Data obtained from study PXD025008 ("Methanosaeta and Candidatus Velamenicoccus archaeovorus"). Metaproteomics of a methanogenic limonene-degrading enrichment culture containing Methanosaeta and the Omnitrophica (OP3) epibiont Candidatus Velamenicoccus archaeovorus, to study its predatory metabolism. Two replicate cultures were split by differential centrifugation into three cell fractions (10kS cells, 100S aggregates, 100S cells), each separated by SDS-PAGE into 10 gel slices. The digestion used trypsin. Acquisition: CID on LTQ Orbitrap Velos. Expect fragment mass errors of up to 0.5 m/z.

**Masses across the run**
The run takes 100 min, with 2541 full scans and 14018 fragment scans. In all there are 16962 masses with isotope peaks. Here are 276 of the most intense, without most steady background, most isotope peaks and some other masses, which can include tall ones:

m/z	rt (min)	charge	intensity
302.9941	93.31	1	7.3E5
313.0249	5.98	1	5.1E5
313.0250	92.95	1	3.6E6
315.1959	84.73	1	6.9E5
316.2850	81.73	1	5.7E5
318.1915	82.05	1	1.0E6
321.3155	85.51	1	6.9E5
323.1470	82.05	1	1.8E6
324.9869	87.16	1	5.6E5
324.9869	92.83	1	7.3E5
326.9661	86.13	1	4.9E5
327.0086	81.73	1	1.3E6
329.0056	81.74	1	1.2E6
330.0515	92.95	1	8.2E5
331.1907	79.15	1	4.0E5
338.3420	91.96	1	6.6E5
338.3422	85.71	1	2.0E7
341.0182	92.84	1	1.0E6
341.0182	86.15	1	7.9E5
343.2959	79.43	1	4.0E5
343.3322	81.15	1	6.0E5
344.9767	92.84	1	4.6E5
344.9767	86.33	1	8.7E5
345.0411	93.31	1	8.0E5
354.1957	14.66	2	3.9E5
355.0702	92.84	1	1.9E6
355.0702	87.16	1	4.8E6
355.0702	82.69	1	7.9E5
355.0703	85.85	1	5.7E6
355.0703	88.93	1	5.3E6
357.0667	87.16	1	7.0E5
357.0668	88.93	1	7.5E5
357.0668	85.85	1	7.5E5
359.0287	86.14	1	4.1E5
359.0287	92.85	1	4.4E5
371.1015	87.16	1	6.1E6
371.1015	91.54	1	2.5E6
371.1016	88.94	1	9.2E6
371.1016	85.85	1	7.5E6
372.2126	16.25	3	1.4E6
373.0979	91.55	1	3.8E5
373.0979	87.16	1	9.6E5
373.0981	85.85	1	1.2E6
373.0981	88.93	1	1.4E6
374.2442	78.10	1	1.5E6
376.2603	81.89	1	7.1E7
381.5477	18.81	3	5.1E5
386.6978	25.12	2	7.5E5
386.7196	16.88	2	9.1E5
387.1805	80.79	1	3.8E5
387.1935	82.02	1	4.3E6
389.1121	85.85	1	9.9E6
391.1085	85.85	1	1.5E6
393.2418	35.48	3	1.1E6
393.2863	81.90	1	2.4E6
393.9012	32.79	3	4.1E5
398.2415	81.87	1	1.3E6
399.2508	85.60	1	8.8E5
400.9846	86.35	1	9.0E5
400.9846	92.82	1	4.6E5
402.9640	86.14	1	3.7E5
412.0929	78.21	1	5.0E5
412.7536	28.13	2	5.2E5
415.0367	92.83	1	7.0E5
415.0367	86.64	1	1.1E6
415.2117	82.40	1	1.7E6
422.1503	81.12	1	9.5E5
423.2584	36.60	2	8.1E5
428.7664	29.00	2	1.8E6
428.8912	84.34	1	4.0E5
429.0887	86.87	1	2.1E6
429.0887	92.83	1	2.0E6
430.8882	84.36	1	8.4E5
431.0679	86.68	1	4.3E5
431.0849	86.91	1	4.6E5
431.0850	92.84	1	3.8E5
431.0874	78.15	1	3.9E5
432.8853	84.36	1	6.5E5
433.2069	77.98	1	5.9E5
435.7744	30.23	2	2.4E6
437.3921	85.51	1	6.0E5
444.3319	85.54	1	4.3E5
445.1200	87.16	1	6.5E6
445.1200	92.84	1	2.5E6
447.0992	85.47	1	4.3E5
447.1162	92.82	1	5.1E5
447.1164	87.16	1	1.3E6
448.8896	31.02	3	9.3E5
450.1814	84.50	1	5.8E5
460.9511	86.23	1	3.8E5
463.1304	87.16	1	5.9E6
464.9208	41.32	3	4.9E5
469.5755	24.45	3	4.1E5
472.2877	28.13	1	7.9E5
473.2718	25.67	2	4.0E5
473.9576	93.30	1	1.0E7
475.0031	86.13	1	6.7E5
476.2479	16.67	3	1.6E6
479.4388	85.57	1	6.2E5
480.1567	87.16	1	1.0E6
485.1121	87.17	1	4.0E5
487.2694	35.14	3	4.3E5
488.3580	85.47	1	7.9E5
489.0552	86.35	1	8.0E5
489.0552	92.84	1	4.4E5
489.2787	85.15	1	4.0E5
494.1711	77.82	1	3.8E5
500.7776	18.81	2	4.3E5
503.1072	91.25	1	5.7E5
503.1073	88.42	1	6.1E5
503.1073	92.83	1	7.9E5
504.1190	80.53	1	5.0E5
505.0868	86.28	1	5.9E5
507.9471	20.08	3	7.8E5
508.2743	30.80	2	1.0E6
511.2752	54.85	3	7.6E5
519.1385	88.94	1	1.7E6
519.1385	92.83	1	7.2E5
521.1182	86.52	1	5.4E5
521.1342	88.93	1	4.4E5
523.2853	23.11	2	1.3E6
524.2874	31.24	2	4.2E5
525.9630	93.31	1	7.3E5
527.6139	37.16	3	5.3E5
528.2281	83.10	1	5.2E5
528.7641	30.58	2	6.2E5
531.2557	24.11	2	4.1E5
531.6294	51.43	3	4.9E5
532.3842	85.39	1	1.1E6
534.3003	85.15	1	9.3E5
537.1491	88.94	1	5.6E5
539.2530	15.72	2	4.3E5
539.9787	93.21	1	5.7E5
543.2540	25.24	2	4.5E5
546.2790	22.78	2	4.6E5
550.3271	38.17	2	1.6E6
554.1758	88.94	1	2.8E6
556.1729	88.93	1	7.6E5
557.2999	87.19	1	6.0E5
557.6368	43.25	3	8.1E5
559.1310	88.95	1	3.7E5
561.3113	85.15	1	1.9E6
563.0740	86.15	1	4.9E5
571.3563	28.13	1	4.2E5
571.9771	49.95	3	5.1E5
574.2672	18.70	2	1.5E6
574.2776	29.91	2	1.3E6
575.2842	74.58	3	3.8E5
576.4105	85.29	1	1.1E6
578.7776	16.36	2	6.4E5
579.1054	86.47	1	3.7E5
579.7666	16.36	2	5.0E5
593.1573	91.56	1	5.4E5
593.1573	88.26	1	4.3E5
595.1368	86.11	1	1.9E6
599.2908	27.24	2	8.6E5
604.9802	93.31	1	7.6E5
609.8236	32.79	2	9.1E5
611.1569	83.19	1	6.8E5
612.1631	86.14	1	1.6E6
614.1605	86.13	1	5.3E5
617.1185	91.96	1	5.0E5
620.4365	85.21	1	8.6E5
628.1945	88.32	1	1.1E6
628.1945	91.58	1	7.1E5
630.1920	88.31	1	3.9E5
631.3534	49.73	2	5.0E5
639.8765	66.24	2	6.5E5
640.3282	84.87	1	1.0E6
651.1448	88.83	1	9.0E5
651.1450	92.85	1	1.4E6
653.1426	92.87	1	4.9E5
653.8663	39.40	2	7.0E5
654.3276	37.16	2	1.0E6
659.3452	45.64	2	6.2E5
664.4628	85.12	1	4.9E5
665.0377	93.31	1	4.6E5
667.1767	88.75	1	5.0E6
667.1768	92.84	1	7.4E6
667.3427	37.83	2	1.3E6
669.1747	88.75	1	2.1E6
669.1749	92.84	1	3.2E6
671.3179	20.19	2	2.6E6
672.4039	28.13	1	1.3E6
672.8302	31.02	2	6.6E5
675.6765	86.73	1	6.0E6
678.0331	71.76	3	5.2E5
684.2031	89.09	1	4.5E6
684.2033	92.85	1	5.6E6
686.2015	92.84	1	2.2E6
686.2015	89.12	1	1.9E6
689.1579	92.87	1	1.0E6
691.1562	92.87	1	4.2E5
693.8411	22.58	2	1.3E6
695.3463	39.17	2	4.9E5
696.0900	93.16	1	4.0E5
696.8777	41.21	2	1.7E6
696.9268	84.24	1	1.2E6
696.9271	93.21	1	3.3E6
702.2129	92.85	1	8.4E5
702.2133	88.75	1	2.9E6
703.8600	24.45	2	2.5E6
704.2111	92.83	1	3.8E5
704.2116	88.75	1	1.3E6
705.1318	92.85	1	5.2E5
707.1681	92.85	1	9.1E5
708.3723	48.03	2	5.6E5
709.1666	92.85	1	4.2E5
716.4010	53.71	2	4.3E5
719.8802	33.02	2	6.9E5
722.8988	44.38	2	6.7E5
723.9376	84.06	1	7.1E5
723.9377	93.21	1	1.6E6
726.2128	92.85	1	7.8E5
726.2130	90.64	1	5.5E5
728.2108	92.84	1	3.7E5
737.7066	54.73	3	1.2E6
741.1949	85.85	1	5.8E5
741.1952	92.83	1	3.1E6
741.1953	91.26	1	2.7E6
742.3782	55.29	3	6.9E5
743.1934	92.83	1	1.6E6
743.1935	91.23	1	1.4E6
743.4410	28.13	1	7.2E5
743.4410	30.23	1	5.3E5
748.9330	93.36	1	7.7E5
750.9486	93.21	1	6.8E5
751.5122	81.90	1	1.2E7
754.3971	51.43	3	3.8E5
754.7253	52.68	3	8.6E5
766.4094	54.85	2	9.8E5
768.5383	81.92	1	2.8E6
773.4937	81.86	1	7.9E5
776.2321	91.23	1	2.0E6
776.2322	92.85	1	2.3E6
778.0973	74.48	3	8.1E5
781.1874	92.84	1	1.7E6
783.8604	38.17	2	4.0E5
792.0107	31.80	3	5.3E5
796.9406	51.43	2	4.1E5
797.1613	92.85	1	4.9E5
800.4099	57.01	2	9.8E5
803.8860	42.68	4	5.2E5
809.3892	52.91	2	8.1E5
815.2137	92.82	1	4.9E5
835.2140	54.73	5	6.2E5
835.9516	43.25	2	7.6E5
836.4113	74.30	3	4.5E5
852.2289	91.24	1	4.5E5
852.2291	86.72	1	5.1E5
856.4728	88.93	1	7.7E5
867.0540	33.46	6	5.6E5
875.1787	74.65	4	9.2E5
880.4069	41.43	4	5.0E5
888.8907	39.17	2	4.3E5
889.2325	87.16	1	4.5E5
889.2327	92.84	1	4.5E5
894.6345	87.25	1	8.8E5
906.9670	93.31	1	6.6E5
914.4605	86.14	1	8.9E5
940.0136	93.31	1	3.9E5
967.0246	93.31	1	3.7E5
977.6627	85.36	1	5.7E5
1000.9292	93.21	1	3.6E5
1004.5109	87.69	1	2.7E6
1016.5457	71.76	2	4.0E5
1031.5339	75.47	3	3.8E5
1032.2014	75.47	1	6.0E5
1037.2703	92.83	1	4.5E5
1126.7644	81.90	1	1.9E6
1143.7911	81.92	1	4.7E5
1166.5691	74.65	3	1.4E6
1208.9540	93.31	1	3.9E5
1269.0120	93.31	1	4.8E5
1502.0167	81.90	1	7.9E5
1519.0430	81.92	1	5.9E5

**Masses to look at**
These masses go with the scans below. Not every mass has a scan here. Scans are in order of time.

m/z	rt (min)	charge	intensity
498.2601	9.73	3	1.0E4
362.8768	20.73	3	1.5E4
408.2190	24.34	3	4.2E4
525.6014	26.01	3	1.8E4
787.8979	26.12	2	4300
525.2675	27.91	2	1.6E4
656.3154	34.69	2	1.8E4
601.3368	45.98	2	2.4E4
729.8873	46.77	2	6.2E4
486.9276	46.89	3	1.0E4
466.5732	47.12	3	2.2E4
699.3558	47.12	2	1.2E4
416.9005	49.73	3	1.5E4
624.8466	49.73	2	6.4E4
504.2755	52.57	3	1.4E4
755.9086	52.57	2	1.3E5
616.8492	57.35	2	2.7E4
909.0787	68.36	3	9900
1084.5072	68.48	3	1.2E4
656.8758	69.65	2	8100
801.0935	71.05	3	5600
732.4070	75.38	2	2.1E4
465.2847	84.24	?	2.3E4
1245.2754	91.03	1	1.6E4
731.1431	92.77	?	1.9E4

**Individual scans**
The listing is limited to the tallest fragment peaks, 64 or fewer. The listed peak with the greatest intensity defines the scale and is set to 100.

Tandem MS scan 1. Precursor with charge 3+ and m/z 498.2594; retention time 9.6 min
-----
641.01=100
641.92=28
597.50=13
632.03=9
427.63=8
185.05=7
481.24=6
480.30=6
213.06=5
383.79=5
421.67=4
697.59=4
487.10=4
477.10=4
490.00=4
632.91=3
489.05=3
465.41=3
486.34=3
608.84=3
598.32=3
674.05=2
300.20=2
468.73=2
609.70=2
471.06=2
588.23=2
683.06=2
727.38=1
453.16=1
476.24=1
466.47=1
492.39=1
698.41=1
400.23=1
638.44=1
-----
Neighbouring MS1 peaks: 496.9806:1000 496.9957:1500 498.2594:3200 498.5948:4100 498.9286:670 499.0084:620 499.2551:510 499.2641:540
Fragment ions: 597.50 -> y11++; 641.01 -> y12++ +S; 697.59 -> y13++ +I; 213.06 -> b2 +VI; 674.05 -> b13++; 632.03 -> y12-H2O++
Peptide call: VISPSKDGATM[Oxidation]KDK (good, 90%)

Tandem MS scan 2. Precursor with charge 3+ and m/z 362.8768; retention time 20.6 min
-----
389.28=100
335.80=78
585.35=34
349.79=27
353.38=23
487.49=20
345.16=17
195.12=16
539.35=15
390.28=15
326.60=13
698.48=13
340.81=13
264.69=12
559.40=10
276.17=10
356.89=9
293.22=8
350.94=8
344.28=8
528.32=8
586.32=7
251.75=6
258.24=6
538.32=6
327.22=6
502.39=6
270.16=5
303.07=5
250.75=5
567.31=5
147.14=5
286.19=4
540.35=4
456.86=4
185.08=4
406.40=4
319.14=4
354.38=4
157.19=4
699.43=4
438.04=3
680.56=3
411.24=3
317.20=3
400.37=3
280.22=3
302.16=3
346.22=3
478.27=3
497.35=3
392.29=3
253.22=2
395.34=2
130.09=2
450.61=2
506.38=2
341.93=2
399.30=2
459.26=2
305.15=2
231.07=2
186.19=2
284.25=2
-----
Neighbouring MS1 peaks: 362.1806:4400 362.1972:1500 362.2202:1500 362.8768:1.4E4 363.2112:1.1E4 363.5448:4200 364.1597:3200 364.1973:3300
Fragment ions: 147.14 -> y1 +K; 276.17 -> y2 +E; 389.28 -> y3 +I; 195.12 -> y3++; 502.39 -> y4 +I; 251.75 -> y4++; 559.40 -> y5 +G; 280.22 -> y5++; 345.16 -> y6++ +E; 487.49 -> y8++ +RE; 270.16 -> b2 +IR; 399.30 -> b3 +E; 528.32 -> b4 +E; 264.69 -> b4++; 585.35 -> b5 +G; 293.22 -> b5++; 698.48 -> b6 +I; 349.79 -> b6++; 335.80 -> y6-H2O++; 253.22 -> b2-NH3; 340.81 -> b6-H2O++; 356.89 -> precursor-H2O+++; 390.28 -> y3 iso1; 586.32 -> b5 iso1; 699.43 -> b6 iso1
Peptide call: IREEGIIEK (firm, 99%)

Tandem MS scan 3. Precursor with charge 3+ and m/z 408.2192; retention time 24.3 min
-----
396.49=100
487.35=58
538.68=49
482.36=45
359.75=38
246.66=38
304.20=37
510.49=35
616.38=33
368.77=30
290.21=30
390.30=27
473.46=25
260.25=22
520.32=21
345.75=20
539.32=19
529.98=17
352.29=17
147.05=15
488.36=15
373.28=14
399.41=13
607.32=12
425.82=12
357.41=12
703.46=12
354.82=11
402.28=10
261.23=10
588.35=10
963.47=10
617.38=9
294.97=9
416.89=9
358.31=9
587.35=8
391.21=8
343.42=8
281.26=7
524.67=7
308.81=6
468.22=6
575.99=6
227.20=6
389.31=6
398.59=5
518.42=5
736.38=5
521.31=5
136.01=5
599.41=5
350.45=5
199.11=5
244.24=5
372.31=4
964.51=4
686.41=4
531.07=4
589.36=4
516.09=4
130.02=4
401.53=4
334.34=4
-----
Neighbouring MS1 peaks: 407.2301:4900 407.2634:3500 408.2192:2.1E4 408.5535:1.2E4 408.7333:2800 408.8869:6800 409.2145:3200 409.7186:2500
Fragment ions: 147.05 -> y1 +K; 260.25 -> y2 +I; 373.28 -> y3 +L; 487.35 -> y4 +N; 244.24 -> y4++; 616.38 -> y5 +E; 308.81 -> y5++; 703.46 -> y6 +S; 352.29 -> y6++; 520.32 -> b4; 607.32 -> b5 +S; 304.20 -> b5++; 736.38 -> b6 +E; 368.77 -> b6++; 425.82 -> b7++ +N; 963.47 -> b8 +L; 482.36 -> b8++; 538.68 -> b9++ +I; 599.41 -> y5-NH3; 686.41 -> y6-NH3; 359.75 -> b6-H2O++; 416.89 -> b7-H2O++; 473.46 -> b8-H2O++; 529.98 -> b9-H2O++; 402.28 -> precursor-H2O+++; 136.01 -> Y immonium; 488.36 -> y4 iso1; 521.31 -> b4 iso1; 617.38 -> y5 iso1; 964.51 -> b8 iso1
Peptide call: AREYSENLIK (firm, 99%)

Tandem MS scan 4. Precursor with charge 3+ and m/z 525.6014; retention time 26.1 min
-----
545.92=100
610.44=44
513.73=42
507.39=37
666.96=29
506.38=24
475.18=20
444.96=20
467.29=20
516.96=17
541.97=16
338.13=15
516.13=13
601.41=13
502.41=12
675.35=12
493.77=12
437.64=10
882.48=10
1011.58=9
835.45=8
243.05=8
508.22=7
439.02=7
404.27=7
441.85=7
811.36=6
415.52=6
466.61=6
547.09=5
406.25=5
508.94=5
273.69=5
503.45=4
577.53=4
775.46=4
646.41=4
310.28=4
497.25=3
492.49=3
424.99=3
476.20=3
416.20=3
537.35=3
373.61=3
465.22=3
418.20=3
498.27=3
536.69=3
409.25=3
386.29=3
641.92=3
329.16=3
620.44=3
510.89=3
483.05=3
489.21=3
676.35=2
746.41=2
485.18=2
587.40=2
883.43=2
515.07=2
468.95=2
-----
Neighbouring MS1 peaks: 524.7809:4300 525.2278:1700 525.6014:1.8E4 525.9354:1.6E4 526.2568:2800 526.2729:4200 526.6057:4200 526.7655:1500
Fragment ions: 404.27 -> y3 +EQK; 475.18 -> y4 +A; 675.35 -> y6 +EA; 746.41 -> y7 +A; 373.61 -> y7++; 437.64 -> y8++ +K; 502.41 -> y9++ +E; 545.92 -> y10++ +S; 610.44 -> y11++ +E; 666.96 -> y12++ +L; 444.96 -> y12+++; 243.05 -> b2 +EL; 485.18 -> b4 +LE; 601.41 -> y11-H2O++; 467.29 -> b4-H2O; 882.48 -> b8-H2O; 506.38 -> b9-H2O++; 541.97 -> b10-H2O++; 338.13 -> b3-H2O or y6++; 476.20 -> y4 iso1; 676.35 -> y6 iso1
Peptide call: ELLESEKAEAAEQK (firm, 99%)

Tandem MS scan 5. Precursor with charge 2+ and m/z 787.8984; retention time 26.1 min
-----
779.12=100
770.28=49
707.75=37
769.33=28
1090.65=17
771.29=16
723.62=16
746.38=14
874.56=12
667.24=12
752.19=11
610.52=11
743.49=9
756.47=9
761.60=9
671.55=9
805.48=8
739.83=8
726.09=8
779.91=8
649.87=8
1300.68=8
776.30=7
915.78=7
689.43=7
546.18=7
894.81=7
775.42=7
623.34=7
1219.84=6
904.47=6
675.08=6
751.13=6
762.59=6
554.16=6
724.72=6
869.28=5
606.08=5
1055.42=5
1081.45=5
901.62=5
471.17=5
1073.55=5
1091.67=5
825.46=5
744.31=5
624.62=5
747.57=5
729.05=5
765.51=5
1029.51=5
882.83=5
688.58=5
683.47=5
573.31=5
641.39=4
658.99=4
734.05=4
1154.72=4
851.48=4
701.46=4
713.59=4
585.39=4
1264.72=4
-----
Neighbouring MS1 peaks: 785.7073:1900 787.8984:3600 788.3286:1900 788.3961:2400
Same neutral mass as scan 4, at another charge and at about the same time. Recurring here: that scan's y7, y11++ and y12++.
Fragment ions: 746.38 -> y7; 874.56 -> y8 +K; 1090.65 -> y10 +SE; 610.52 -> y11++ +E; 667.24 -> y12++ +L; 723.62 -> y13++ +L; 701.46 -> b6; 1029.51 -> b9 +KAE; 1300.68 -> b12 +AAE; 1073.55 -> y10-NH3; 683.47 -> b6-H2O; 1154.72 -> b11-NH3; 779.12 -> precursor-H2O++; 747.57 -> y7 iso1; 1091.67 -> y10 iso1
Peptide call: ELLESEKAEAAEQK (firm, 99%)

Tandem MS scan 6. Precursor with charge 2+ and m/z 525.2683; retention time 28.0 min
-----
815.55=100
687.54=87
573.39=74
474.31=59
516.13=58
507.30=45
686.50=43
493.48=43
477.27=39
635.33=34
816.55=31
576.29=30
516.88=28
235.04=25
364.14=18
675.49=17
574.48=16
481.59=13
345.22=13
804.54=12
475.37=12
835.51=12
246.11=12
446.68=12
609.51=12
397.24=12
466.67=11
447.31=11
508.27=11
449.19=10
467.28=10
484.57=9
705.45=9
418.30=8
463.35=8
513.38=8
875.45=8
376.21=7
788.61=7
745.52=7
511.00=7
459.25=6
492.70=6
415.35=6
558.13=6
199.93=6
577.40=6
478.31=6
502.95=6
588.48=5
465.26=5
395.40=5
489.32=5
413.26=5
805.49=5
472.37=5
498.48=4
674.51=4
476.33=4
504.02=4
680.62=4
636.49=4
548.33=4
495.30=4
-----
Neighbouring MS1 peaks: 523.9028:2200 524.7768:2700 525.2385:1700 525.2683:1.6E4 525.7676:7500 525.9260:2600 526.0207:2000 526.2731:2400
Fragment ions: 246.11 -> y2 +AR; 345.22 -> y3 +V; 474.31 -> y4 +E; 573.39 -> y5 +V; 686.50 -> y6 +L; 815.55 -> y7 +E; 235.04 -> b2 +SM[Oxidation]; 364.14 -> b3 +E; 477.27 -> b4 +L; 576.29 -> b5 +V; 705.45 -> b6 +E; 804.54 -> b7 +V; 875.45 -> b8 +A; 459.25 -> b4-H2O; 548.33 -> a5; 516.13 -> precursor-H2O++; 475.37 -> y4 iso1; 478.31 -> b4 iso1; 574.48 -> y5 iso1; 577.40 -> b5 iso1; 805.49 -> b7 iso1; 816.55 -> y7 iso1
Peptide call: SM[Oxidation]ELVEVAR (firm, 99%)

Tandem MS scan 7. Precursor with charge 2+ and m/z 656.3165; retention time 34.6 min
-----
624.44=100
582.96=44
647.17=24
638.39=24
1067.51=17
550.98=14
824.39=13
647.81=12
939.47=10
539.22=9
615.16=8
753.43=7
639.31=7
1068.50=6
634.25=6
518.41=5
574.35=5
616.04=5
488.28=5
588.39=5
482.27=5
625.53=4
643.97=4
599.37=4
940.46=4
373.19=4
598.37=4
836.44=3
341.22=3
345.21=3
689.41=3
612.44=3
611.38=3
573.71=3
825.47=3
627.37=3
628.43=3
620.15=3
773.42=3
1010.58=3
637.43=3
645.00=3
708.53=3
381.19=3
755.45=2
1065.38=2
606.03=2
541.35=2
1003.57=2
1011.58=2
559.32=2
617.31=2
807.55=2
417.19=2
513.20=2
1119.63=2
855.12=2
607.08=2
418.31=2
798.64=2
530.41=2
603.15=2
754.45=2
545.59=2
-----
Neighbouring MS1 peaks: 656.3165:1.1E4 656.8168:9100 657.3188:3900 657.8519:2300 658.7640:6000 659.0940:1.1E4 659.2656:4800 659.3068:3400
Fragment ions: 381.19 -> y3 +SM[Oxidation]K; 482.27 -> y4 +T; 539.22 -> y5 +G; 753.43 -> y7 +TL; 824.39 -> y8 +A; 939.47 -> y9 +D; 1010.58 -> y10 +A; 1067.51 -> y11 +G; 582.96 -> y12++ +P; 373.19 -> b4; 488.28 -> b5 +D; 559.32 -> b6 +A; 773.42 -> b8 +TL; 634.25 -> y6-H2O; 541.35 -> b6-H2O; 755.45 -> b8-H2O; 345.21 -> a4; 647.17 -> precursor-H2O++; 754.45 -> y7 iso1; 825.47 -> y8 iso1; 940.46 -> y9 iso1; 1068.50 -> y11 iso1
Peptide call: FPGADATLGTSM[Oxidation]K (firm, 99%)

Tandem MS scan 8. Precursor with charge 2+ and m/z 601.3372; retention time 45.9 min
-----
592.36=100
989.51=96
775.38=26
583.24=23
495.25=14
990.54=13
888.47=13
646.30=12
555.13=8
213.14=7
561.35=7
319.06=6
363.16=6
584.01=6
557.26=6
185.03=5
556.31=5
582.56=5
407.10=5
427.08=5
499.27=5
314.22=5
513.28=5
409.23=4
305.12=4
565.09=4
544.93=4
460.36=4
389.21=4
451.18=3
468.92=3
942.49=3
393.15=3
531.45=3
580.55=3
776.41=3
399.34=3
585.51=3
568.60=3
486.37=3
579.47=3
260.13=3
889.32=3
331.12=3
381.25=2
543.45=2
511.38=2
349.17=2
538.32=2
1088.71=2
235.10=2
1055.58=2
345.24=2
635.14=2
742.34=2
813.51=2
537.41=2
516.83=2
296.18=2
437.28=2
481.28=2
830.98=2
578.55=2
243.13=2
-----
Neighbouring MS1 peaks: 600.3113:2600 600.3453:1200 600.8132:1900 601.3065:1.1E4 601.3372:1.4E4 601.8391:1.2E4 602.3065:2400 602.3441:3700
Fragment ions: 260.13 -> y2 +LK; 389.21 -> y3 +E; 460.36 -> y4 +A; 646.30 -> y6 +DA; 775.38 -> y7 +E; 888.47 -> y8 +I; 989.51 -> y9 +T; 495.25 -> y9++; 213.14 -> b2 +IV; 314.22 -> b3 +T; 742.34 -> b7; 813.51 -> b8 +A; 942.49 -> b9 +E; 1055.58 -> b10 +L; 243.13 -> y2-NH3; 513.28 -> y5-H2O; 296.18 -> b3-H2O; 409.23 -> b4-H2O; 538.32 -> b5-H2O; 399.34 -> a4; 592.36 -> precursor-H2O++; 776.41 -> y7 iso1; 889.32 -> y8 iso1; 990.54 -> y9 iso1
Peptide call: IVTIEDAAELK (firm, 99%)

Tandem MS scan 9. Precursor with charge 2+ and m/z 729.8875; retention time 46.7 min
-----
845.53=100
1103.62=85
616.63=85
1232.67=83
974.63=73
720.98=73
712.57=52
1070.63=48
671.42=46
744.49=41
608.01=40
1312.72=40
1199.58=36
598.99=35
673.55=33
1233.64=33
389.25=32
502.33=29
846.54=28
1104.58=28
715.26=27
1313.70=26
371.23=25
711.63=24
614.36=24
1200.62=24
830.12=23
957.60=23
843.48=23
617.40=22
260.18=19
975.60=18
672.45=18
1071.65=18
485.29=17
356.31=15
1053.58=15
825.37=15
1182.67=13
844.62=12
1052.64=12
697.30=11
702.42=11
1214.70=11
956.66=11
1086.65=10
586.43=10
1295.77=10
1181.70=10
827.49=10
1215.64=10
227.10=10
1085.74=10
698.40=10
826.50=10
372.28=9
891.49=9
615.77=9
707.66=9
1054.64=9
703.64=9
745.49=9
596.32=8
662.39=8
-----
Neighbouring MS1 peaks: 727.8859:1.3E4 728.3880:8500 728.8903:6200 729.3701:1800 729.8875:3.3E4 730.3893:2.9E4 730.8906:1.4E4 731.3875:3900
Fragment ions: 260.18 -> y2 +IK; 389.25 -> y3 +E; 502.33 -> y4 +L; 744.49 -> y6 +QN; 845.53 -> y7 +T; 974.63 -> y8 +E; 1103.62 -> y9 +E; 1232.67 -> y10 +E; 673.55 -> y11++ +L; 227.10 -> b2 +LL; 356.31 -> b3 +E; 485.29 -> b4 +E; 614.36 -> b5 +E; 715.26 -> b6 +T; 843.48 -> b7 +Q; 957.60 -> b8 +N; 1070.63 -> b9 +L; 1199.58 -> b10 +E; 1312.72 -> b11 +I; 827.49 -> y7-H2O; 596.32 -> b5-H2O; 697.30 -> b6-H2O; 825.37 -> b7-H2O; 1052.64 -> b9-H2O; 1053.58 -> b9-NH3; 1181.70 -> b10-H2O; 1182.67 -> b10-NH3; 1295.77 -> b11-NH3; 586.43 -> a5; 720.98 -> precursor-H2O++; 745.49 -> y6 iso1; 826.50 -> b7-H2O iso1; 844.62 -> b7 iso1; 846.54 -> y7 iso1; 975.60 -> y8 iso1; 1054.64 -> b9-NH3 iso1; 1071.65 -> b9 iso1; 1104.58 -> y9 iso1; 1200.62 -> b10 iso1; 1233.64 -> y10 iso1; 1313.70 -> b11 iso1
Peptide call: LLEEETQNLEIK (firm, 99%)

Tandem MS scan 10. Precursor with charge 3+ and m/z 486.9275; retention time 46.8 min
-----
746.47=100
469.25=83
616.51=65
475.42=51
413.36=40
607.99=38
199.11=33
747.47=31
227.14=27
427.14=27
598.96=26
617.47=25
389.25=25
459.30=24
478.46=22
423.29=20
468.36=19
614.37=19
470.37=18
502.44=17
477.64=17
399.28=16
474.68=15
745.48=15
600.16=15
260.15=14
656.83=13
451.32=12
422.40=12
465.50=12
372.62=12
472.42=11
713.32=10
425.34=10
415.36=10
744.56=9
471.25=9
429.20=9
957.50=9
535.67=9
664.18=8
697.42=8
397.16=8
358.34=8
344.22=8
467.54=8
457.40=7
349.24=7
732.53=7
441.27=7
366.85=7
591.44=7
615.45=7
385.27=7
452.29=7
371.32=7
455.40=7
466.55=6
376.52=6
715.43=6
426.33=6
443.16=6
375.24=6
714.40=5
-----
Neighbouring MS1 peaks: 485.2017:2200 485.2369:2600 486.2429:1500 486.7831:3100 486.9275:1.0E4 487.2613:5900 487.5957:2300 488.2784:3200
Same neutral mass as scan 9, in a different charge state and at about the same time. Shared peaks include scan 9's b2, b5, b6, b8, y2, y3, y4 and y6.
Fragment ions: 260.15 -> y2 +IK; 389.25 -> y3 +E; 502.44 -> y4 +L; 616.51 -> y5 +N; 744.56 -> y6 +Q; 372.62 -> y6++; 423.29 -> y7++ +T; 227.14 -> b2 +LL; 614.37 -> b5 +EEE; 715.43 -> b6 +T; 358.34 -> b6++; 422.40 -> b7++ +Q; 957.50 -> b8 +N; 535.67 -> b9++ +L; 656.83 -> b11++ +EI; 371.32 -> y3-H2O; 607.99 -> y10-H2O++; 697.42 -> b6-H2O; 349.24 -> b6-H2O++; 413.36 -> b7-H2O++; 591.44 -> b10-H2O++; 199.11 -> a2; 457.40 -> a4; 615.45 -> b5 iso1; 617.47 -> y5 iso1
Peptide call: LLEEETQNLEIK (firm, 99%)

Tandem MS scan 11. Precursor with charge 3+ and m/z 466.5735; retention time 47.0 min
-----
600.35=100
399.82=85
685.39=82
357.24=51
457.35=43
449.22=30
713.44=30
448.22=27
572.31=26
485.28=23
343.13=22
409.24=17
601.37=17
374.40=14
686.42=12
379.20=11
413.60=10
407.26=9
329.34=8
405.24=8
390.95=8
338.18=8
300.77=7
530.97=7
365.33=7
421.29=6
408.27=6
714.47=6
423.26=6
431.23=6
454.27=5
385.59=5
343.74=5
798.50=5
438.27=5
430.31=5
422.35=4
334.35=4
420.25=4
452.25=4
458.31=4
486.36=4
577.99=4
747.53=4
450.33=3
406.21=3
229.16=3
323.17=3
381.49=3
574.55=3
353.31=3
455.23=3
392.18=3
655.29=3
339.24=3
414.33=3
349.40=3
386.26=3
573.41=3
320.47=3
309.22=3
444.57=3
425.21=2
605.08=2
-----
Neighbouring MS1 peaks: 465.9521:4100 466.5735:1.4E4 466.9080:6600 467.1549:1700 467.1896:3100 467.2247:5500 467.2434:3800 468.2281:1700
Fragment ions: 338.18 -> y2 +YR; 485.28 -> y3 +F; 600.35 -> y4 +D; 713.44 -> y5 +I; 357.24 -> y5++; 413.60 -> y6++ +L; 449.22 -> y7++ +A; 572.31 -> b5; 685.39 -> b6 +L; 343.13 -> b6++; 798.50 -> b7 +I; 399.82 -> b7++; 457.35 -> b8++ +D; 390.95 -> b7-H2O++; 448.22 -> b8-H2O++; 486.36 -> y3 iso1; 573.41 -> b5 iso1; 601.37 -> y4 iso1; 686.42 -> b6 iso1; 714.47 -> y5 iso1
Peptide call: NKEEALIDFYR (firm, 99%)

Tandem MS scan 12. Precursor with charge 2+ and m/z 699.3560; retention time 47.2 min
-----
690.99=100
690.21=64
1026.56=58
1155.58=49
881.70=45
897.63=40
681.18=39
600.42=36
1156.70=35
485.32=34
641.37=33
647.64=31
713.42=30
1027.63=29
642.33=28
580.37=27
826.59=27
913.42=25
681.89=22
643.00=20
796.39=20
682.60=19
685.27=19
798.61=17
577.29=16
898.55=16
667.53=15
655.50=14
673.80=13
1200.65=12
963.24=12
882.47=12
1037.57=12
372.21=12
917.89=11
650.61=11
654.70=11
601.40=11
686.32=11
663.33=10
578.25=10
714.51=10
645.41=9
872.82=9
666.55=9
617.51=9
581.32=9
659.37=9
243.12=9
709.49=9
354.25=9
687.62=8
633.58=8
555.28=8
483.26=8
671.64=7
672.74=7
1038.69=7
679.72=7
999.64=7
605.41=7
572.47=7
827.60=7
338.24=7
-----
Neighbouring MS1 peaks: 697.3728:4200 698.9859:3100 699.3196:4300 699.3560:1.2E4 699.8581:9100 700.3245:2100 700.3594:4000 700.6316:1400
The same neutral mass as scan 11, at another charge and at about the same time. Shared peaks include that scan's b5, b6, b7, y2, y3, y4 and y5.
Fragment ions: 338.24 -> y2 +YR; 485.32 -> y3 +F; 600.42 -> y4 +D; 713.42 -> y5 +I; 826.59 -> y6 +L; 897.63 -> y7 +A; 1026.56 -> y8 +E; 1155.58 -> y9 +E; 243.12 -> b2 +NK; 372.21 -> b3 +E; 572.47 -> b5 +EA; 685.27 -> b6 +L; 798.61 -> b7 +I; 913.42 -> b8 +D; 354.25 -> b3-H2O; 483.26 -> b4-H2O; 555.28 -> b5-NH3; 667.53 -> b6-H2O; 690.21 -> precursor-H2O++; 601.40 -> y4 iso1; 686.32 -> b6 iso1; 714.51 -> y5 iso1; 827.60 -> y6 iso1; 898.55 -> y7 iso1; 1027.63 -> y8 iso1; 1156.70 -> y9 iso1
Peptide call: NKEEALIDFYR (firm, 99%)

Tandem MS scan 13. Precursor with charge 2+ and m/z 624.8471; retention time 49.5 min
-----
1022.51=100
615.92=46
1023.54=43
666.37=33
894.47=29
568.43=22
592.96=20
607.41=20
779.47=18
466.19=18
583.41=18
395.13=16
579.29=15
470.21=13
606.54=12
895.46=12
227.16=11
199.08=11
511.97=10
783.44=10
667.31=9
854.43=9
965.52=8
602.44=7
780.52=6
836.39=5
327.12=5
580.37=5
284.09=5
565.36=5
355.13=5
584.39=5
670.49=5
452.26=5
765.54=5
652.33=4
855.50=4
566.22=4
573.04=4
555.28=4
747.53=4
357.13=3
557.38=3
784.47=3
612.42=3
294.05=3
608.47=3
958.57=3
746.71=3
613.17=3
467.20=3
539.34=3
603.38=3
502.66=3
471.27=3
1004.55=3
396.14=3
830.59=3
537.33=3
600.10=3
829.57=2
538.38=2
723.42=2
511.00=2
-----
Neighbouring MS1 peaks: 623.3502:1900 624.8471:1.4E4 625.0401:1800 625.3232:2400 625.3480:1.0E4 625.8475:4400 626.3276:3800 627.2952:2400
Fragment ions: 294.05 -> y2 +M[Oxidation]K; 395.13 -> y3 +T; 466.19 -> y4 +A; 579.29 -> y5 +L; 666.37 -> y6 +S; 779.47 -> y7 +L; 894.47 -> y8 +D; 965.52 -> y9 +A; 1022.51 -> y10 +G; 511.97 -> y10++; 568.43 -> y11++ +L; 227.16 -> b2 +LL; 284.09 -> b3 +G; 355.13 -> b4 +A; 470.21 -> b5 +D; 583.41 -> b6 +L; 670.49 -> b7 +S; 783.44 -> b8 +L; 854.43 -> b9 +A; 1004.55 -> y10-H2O; 452.26 -> b5-H2O; 565.36 -> b6-H2O; 652.33 -> b7-H2O; 836.39 -> b9-H2O; 199.08 -> a2; 615.92 -> precursor-H2O++; 396.14 -> y3 iso1; 467.20 -> y4 iso1; 471.27 -> b5 iso1; 580.37 -> y5 iso1; 584.39 -> b6 iso1; 667.31 -> y6 iso1; 780.52 -> y7 iso1; 784.47 -> b8 iso1; 855.50 -> b9 iso1; 895.46 -> y8 iso1; 1023.54 -> y10 iso1
Peptide call: LLGADLSLATM[Oxidation]K (firm, 99%)

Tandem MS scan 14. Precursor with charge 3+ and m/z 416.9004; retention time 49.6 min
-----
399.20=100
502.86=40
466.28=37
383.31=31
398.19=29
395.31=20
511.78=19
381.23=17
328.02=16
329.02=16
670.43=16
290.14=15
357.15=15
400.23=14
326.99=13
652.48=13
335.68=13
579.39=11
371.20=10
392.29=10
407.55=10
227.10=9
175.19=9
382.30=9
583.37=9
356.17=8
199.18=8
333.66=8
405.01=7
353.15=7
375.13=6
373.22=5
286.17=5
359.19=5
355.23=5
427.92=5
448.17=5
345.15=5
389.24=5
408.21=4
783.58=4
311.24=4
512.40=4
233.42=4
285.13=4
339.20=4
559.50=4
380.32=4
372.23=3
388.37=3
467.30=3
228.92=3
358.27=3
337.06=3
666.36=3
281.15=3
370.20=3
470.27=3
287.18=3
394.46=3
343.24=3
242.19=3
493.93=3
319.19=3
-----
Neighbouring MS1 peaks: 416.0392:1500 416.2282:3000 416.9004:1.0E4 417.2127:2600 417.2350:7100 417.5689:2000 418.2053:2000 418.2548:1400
Same neutral mass as scan 13, at another charge and at about the same time. Shared peaks include that scan's b6, b7, b8, y3, y4, y5, y6 and y10++.
Fragment ions: 395.31 -> y3 +TM[Oxidation]K; 466.28 -> y4 +A; 579.39 -> y5 +L; 666.36 -> y6 +S; 511.78 -> y10++; 227.10 -> b2 +LL; 355.23 -> b4 +GA; 470.27 -> b5 +D; 583.37 -> b6 +L; 670.43 -> b7 +S; 335.68 -> b7++; 783.58 -> b8 +L; 392.29 -> b8++; 381.23 -> y7-H2O++; 502.86 -> y10-H2O++; 383.31 -> b8-H2O++; 199.18 -> a2; 467.30 -> y4 iso1
Peptide call: LLGADLSLATM[Oxidation]K (firm, 99%)

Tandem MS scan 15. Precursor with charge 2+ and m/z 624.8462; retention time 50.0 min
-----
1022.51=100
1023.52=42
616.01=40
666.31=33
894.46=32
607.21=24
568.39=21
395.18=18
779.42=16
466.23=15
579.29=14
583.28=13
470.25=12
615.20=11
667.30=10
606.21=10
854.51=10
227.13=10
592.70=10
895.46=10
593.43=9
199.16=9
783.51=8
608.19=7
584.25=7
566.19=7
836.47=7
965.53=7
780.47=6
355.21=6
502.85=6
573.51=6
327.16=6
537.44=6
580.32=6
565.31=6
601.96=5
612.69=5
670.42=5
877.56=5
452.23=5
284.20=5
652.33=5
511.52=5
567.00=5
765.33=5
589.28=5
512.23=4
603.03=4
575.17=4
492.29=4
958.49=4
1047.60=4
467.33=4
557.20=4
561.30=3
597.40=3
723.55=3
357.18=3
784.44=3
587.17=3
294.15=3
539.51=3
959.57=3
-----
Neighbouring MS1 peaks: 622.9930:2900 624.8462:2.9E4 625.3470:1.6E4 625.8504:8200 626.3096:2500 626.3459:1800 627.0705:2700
Same neutral mass as scan 14, in a different charge state and at about the same time. Recurring here: that scan's b5, b6, b7, b8, y3, y4, y5 and y6.
Fragment ions: 294.15 -> y2 +M[Oxidation]K; 395.18 -> y3 +T; 466.23 -> y4 +A; 579.29 -> y5 +L; 666.31 -> y6 +S; 779.42 -> y7 +L; 894.46 -> y8 +D; 965.53 -> y9 +A; 1022.51 -> y10 +G; 568.39 -> y11++ +L; 227.13 -> b2 +LL; 284.20 -> b3 +G; 355.21 -> b4 +A; 470.25 -> b5 +D; 583.28 -> b6 +L; 670.42 -> b7 +S; 783.51 -> b8 +L; 854.51 -> b9 +A; 561.30 -> y5-H2O; 452.23 -> b5-H2O; 565.31 -> b6-H2O; 652.33 -> b7-H2O; 836.47 -> b9-H2O; 199.16 -> a2; 327.16 -> a4; 616.01 -> precursor-H2O++; 467.33 -> y4 iso1; 580.32 -> y5 iso1; 667.30 -> y6 iso1; 780.47 -> y7 iso1; 784.44 -> b8 iso1; 895.46 -> y8 iso1; 1023.52 -> y10 iso1
Peptide call: LLGADLSLATM[Oxidation]K (firm, 99%)

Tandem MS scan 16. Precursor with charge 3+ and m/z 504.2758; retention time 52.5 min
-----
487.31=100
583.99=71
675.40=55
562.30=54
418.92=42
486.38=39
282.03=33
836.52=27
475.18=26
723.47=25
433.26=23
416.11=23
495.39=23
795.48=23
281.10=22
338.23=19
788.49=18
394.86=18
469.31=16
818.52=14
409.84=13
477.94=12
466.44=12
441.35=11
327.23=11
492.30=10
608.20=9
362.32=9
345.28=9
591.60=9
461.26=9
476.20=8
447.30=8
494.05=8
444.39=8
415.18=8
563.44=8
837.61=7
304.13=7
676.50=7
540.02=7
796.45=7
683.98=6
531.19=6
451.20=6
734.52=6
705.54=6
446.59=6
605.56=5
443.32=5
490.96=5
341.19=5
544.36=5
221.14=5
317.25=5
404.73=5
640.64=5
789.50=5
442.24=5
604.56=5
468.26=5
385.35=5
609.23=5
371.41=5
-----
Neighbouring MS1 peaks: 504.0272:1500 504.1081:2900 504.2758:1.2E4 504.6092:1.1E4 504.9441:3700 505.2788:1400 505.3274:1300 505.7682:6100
Fragment ions: 304.13 -> y2 +ER; 433.26 -> y3 +E; 562.30 -> y4 +E; 675.40 -> y5 +I; 338.23 -> y5++; 788.49 -> y6 +I; 394.86 -> y6++; 583.99 -> y10++; 640.64 -> y11++ +L; 683.98 -> y12++ +S; 345.28 -> b4; 723.47 -> b8; 362.32 -> b8++; 836.52 -> b9 +I; 418.92 -> b9++; 540.02 -> b11++ +IE; 604.56 -> b12++ +E; 544.36 -> y4-H2O; 327.23 -> b4-H2O; 495.39 -> b6-H2O; 818.52 -> b9-H2O; 409.84 -> b9-H2O++; 466.44 -> b10-H2O++; 317.25 -> a4; 563.44 -> y4 iso1; 676.50 -> y5 iso1; 789.50 -> y6 iso1; 837.61 -> b9 iso1
Peptide call: SGSLPAPLIIEEER (firm, 99%)

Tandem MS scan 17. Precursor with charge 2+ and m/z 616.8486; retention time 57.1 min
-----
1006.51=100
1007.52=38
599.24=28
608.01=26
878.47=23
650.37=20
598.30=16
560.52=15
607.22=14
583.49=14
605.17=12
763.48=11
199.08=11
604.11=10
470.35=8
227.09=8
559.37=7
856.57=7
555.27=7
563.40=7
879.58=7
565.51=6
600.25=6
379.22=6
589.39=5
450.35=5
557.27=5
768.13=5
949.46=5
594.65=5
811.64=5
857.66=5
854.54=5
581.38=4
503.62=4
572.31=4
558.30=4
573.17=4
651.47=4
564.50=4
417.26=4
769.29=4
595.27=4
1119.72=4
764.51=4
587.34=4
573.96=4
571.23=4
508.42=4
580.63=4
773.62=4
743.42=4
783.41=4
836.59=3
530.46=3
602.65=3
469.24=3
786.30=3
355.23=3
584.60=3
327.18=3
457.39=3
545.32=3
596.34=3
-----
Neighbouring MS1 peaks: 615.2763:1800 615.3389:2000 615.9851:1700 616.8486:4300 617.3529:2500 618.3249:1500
Against scan 15, this peptide measures about 16.00 Da lighter. Recurring here: scan 15's b4, b5, b6, b8 and b9. Moved by the same mass: scan 15's y3 to 379.22, y4 to 450.35, y5 to 563.40, y6 to 650.37, y7 to 763.48.
Fragment ions: 379.22 -> y3 +TMK; 450.35 -> y4 +A; 563.40 -> y5 +L; 650.37 -> y6 +S; 763.48 -> y7 +L; 878.47 -> y8 +D; 949.46 -> y9 +A; 1006.51 -> y10 +G; 1119.72 -> y11 +L; 560.52 -> y11++; 355.23 -> b4; 470.35 -> b5 +D; 583.49 -> b6 +L; 783.41 -> b8 +SL; 854.54 -> b9 +A; 545.32 -> y5-H2O; 836.59 -> b9-H2O; 199.08 -> a2; 327.18 -> a4; 608.01 -> precursor-H2O++; 584.60 -> b6 iso1; 651.47 -> y6 iso1; 764.51 -> y7 iso1; 879.58 -> y8 iso1; 1007.52 -> y10 iso1
Peptide call: LLGADLSLATMK (firm, 99%)

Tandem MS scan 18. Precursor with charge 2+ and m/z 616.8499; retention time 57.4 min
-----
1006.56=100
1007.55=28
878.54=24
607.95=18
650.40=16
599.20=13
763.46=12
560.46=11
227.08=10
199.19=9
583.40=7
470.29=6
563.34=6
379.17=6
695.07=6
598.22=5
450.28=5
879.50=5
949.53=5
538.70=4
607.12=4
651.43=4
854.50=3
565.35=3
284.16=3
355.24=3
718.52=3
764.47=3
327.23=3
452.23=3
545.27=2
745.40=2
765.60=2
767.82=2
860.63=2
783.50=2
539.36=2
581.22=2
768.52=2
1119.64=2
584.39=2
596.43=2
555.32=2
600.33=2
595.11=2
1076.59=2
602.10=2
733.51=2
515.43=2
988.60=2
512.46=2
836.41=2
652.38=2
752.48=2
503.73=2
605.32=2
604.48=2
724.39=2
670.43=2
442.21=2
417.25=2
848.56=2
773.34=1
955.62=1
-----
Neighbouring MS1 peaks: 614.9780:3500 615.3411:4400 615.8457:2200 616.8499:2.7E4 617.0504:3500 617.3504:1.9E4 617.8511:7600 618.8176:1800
The same precursor as scan 17 and at about the same time. Recurring here: that scan's y5, y6, y7, y8, y9, y10, y11 and y11++.
Fragment ions: 379.17 -> y3 +TMK; 450.28 -> y4 +A; 563.34 -> y5 +L; 650.40 -> y6 +S; 763.46 -> y7 +L; 878.54 -> y8 +D; 949.53 -> y9 +A; 1006.56 -> y10 +G; 1119.64 -> y11 +L; 560.46 -> y11++; 227.08 -> b2 +LL; 284.16 -> b3 +G; 355.24 -> b4 +A; 470.29 -> b5 +D; 583.40 -> b6 +L; 670.43 -> b7 +S; 783.50 -> b8 +L; 854.50 -> b9 +A; 545.27 -> y5-H2O; 745.40 -> y7-H2O; 860.63 -> y8-H2O; 452.23 -> b5-H2O; 565.35 -> b6-H2O; 199.19 -> a2; 327.23 -> a4; 607.95 -> precursor-H2O++; 584.39 -> b6 iso1; 651.43 -> y6 iso1; 764.47 -> y7 iso1; 879.50 -> y8 iso1; 1007.55 -> y10 iso1
Peptide call: LLGADLSLATMK (firm, 99%)

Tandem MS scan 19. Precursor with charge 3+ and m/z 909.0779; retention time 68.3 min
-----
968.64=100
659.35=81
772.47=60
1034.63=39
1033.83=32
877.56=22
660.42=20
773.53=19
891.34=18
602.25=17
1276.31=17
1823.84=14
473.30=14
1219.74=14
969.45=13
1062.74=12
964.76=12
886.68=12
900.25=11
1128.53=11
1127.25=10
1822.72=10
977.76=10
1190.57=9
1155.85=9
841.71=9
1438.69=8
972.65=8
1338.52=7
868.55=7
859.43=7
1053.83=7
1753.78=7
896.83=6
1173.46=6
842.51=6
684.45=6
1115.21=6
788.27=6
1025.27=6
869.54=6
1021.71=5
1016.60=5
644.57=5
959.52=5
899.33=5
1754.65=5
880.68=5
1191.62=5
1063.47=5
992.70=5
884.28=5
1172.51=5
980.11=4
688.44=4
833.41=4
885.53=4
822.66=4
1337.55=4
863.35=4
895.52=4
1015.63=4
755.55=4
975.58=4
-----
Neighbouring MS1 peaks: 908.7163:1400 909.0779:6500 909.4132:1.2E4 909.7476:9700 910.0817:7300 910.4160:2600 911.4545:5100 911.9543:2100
Fragment ions: 473.30 -> y4; 659.35 -> y6 +GE; 772.47 -> y7 +I; 972.65 -> y9 +SI; 644.57 -> y12++ +DEA; 1190.57 -> b10; 1337.55 -> b11 +F; 1438.69 -> b12 +T; 841.71 -> b14++ +DE; 1753.78 -> b15 +A; 877.56 -> b15++; 977.76 -> b17++ +SI; 1033.83 -> b18++ +I; 1127.25 -> b20++ +GE; 1155.85 -> b21++ +G; 1219.74 -> b22++ +Q; 1276.31 -> b23++ +L; 1173.46 -> b10-NH3; 1822.72 -> b16-H2O; 968.64 -> b17-H2O++; 602.25 -> b5 or y5; 1062.74 -> y19++ or b19++; 660.42 -> y6 iso1; 773.53 -> y7 iso1; 1191.62 -> b10 iso1; 1754.65 -> b15 iso1
Peptide call: YFAGYNDETEFTDEASIIGEGQLR (good, 90%)

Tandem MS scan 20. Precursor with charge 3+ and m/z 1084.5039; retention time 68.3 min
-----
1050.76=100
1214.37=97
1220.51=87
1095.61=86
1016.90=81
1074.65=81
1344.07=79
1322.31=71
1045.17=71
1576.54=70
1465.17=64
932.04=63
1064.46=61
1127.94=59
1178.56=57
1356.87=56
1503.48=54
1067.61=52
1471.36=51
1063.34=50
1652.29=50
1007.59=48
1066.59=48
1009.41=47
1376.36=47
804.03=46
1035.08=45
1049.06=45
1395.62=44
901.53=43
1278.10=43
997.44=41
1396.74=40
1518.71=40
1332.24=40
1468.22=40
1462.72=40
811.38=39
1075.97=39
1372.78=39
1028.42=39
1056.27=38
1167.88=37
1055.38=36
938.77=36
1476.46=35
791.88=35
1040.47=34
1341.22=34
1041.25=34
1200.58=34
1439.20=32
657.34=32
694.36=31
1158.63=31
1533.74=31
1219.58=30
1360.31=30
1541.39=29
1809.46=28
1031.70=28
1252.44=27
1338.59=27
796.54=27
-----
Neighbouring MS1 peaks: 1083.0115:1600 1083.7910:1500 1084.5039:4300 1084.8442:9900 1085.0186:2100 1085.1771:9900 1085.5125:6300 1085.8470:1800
Fragment ions: no ion series assigned
Peptide call: not identified

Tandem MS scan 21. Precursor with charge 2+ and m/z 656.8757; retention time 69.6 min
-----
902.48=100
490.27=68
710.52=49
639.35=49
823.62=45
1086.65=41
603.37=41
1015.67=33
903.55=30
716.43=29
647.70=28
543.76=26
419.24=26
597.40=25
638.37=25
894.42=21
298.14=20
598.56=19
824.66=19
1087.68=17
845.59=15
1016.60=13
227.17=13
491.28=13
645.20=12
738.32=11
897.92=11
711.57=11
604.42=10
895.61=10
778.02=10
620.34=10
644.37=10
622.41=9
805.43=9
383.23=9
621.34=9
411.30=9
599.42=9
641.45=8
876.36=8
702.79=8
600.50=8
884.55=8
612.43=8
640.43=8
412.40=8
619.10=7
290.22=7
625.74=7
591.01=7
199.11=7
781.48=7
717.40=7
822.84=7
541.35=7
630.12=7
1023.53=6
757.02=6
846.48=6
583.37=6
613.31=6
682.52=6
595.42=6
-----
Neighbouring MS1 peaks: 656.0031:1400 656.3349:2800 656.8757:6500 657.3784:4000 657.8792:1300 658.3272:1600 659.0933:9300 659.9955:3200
Fragment ions: 290.22 -> y2 +DR; 419.24 -> y3 +E; 490.27 -> y4 +A; 603.37 -> y5 +L; 716.43 -> y6 +L; 845.59 -> y7 +E; 902.48 -> y8 +G; 1015.67 -> y9 +L; 1086.65 -> y10 +A; 543.76 -> y10++; 227.17 -> b2 +LL; 298.14 -> b3 +A; 411.30 -> b4 +L; 597.40 -> b6 +GE; 710.52 -> b7 +L; 823.62 -> b8 +L; 1023.53 -> b10 +AE; 199.11 -> a2; 682.52 -> a7; 491.28 -> y4 iso1; 604.42 -> y5 iso1; 711.57 -> b7 iso1; 717.40 -> y6 iso1; 824.66 -> b8 iso1; 846.48 -> y7 iso1; 903.55 -> y8 iso1; 1016.60 -> y9 iso1; 1087.68 -> y10 iso1
Peptide call: LLALGELLAEDR (firm, 99%)

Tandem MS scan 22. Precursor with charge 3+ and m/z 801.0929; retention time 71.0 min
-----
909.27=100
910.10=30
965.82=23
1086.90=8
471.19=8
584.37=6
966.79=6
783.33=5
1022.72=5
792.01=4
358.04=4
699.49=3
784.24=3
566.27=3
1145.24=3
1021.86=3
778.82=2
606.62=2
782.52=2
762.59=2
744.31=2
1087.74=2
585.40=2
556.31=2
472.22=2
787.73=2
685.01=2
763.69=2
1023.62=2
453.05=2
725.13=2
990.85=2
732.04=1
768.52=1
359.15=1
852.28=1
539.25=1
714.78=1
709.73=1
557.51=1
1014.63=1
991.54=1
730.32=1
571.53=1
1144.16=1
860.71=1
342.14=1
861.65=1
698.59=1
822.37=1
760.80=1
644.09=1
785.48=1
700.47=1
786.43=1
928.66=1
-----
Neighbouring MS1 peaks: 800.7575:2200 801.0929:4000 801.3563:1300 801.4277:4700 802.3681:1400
Fragment ions: 699.49 -> y6; 909.27 -> y15++; 606.62 -> y15+++; 965.82 -> y16++ +L; 1086.90 -> y18++ +EL; 358.04 -> b3 +LDE; 471.19 -> b4 +L; 584.37 -> b5 +L; 566.27 -> b5-H2O; 585.40 -> b5 iso1; 700.47 -> y6 iso1
Peptide call: LDELLPQEEDYKEVQVLLAR selected as M+1 (good, 85%); LDELLPQEEDYKEVQ[Deamidated]VLLAR (speculative, 5%)
The extra dalton could be deamidation or an isotope peak.

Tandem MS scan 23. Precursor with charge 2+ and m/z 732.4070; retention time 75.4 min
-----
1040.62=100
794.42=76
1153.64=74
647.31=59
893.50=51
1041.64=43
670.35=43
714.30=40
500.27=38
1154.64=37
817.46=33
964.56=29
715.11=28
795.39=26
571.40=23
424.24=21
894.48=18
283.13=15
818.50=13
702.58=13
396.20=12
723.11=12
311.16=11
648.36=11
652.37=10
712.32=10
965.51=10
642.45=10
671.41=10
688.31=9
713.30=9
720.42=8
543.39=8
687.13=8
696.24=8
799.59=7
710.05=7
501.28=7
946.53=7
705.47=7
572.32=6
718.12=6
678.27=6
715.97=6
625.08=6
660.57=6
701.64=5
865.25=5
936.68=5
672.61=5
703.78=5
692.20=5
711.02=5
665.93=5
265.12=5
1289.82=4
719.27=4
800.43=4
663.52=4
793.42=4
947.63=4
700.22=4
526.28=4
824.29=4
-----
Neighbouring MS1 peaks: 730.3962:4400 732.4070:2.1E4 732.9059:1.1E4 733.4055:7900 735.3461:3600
Fragment ions: 500.27 -> y4; 647.31 -> y5 +F; 794.42 -> y6 +F; 893.50 -> y7 +V; 1040.62 -> y8 +F; 1153.64 -> y9 +I; 311.16 -> b4; 424.24 -> b5 +I; 571.40 -> b6 +F; 670.35 -> b7 +V; 817.46 -> b8 +F; 964.56 -> b9 +F; 1289.82 -> b12 +PID; 652.37 -> b7-H2O; 799.59 -> b8-H2O; 946.53 -> b9-H2O; 283.13 -> a4; 396.20 -> a5; 543.39 -> a6; 501.28 -> y4 iso1; 572.32 -> b6 iso1; 648.36 -> y5 iso1; 671.41 -> b7 iso1; 795.39 -> y6 iso1; 800.43 -> b8-H2O iso1; 818.50 -> b8 iso1; 894.48 -> y7 iso1; 947.63 -> b9-H2O iso1; 965.51 -> b9 iso1; 1041.64 -> y8 iso1; 1154.64 -> y9 iso1
Peptide call: GPGVIFVFFPIDR (firm, 99%)

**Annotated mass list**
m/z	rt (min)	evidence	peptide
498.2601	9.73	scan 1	VISPSKDGATM[Oxidation]KDK
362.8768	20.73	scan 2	IREEGIIEK
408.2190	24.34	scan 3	AREYSENLIK
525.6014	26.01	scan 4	ELLESEKAEAAEQK
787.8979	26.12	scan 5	ELLESEKAEAAEQK
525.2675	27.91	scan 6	SM[Oxidation]ELVEVAR
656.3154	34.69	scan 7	FPGADATLGTSM[Oxidation]K
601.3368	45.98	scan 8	IVTIEDAAELK
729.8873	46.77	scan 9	LLEEETQNLEIK
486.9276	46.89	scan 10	LLEEETQNLEIK
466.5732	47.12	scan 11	NKEEALIDFYR
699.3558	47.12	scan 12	NKEEALIDFYR
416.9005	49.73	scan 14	LLGADLSLATM[Oxidation]K
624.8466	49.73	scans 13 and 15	LLGADLSLATM[Oxidation]K
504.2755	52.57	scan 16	SGSLPAPLIIEEER
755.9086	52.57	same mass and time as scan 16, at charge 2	SGSLPAPLIIEEER
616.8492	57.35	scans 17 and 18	LLGADLSLATMK
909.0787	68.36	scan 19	YFAGYNDETEFTDEASIIGEGQLR
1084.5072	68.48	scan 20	not assigned
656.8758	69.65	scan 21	LLALGELLAEDR
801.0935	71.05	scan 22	LDELLPQEEDYKEVQVLLAR selected as M+1
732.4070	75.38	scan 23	GPGVIFVFFPIDR
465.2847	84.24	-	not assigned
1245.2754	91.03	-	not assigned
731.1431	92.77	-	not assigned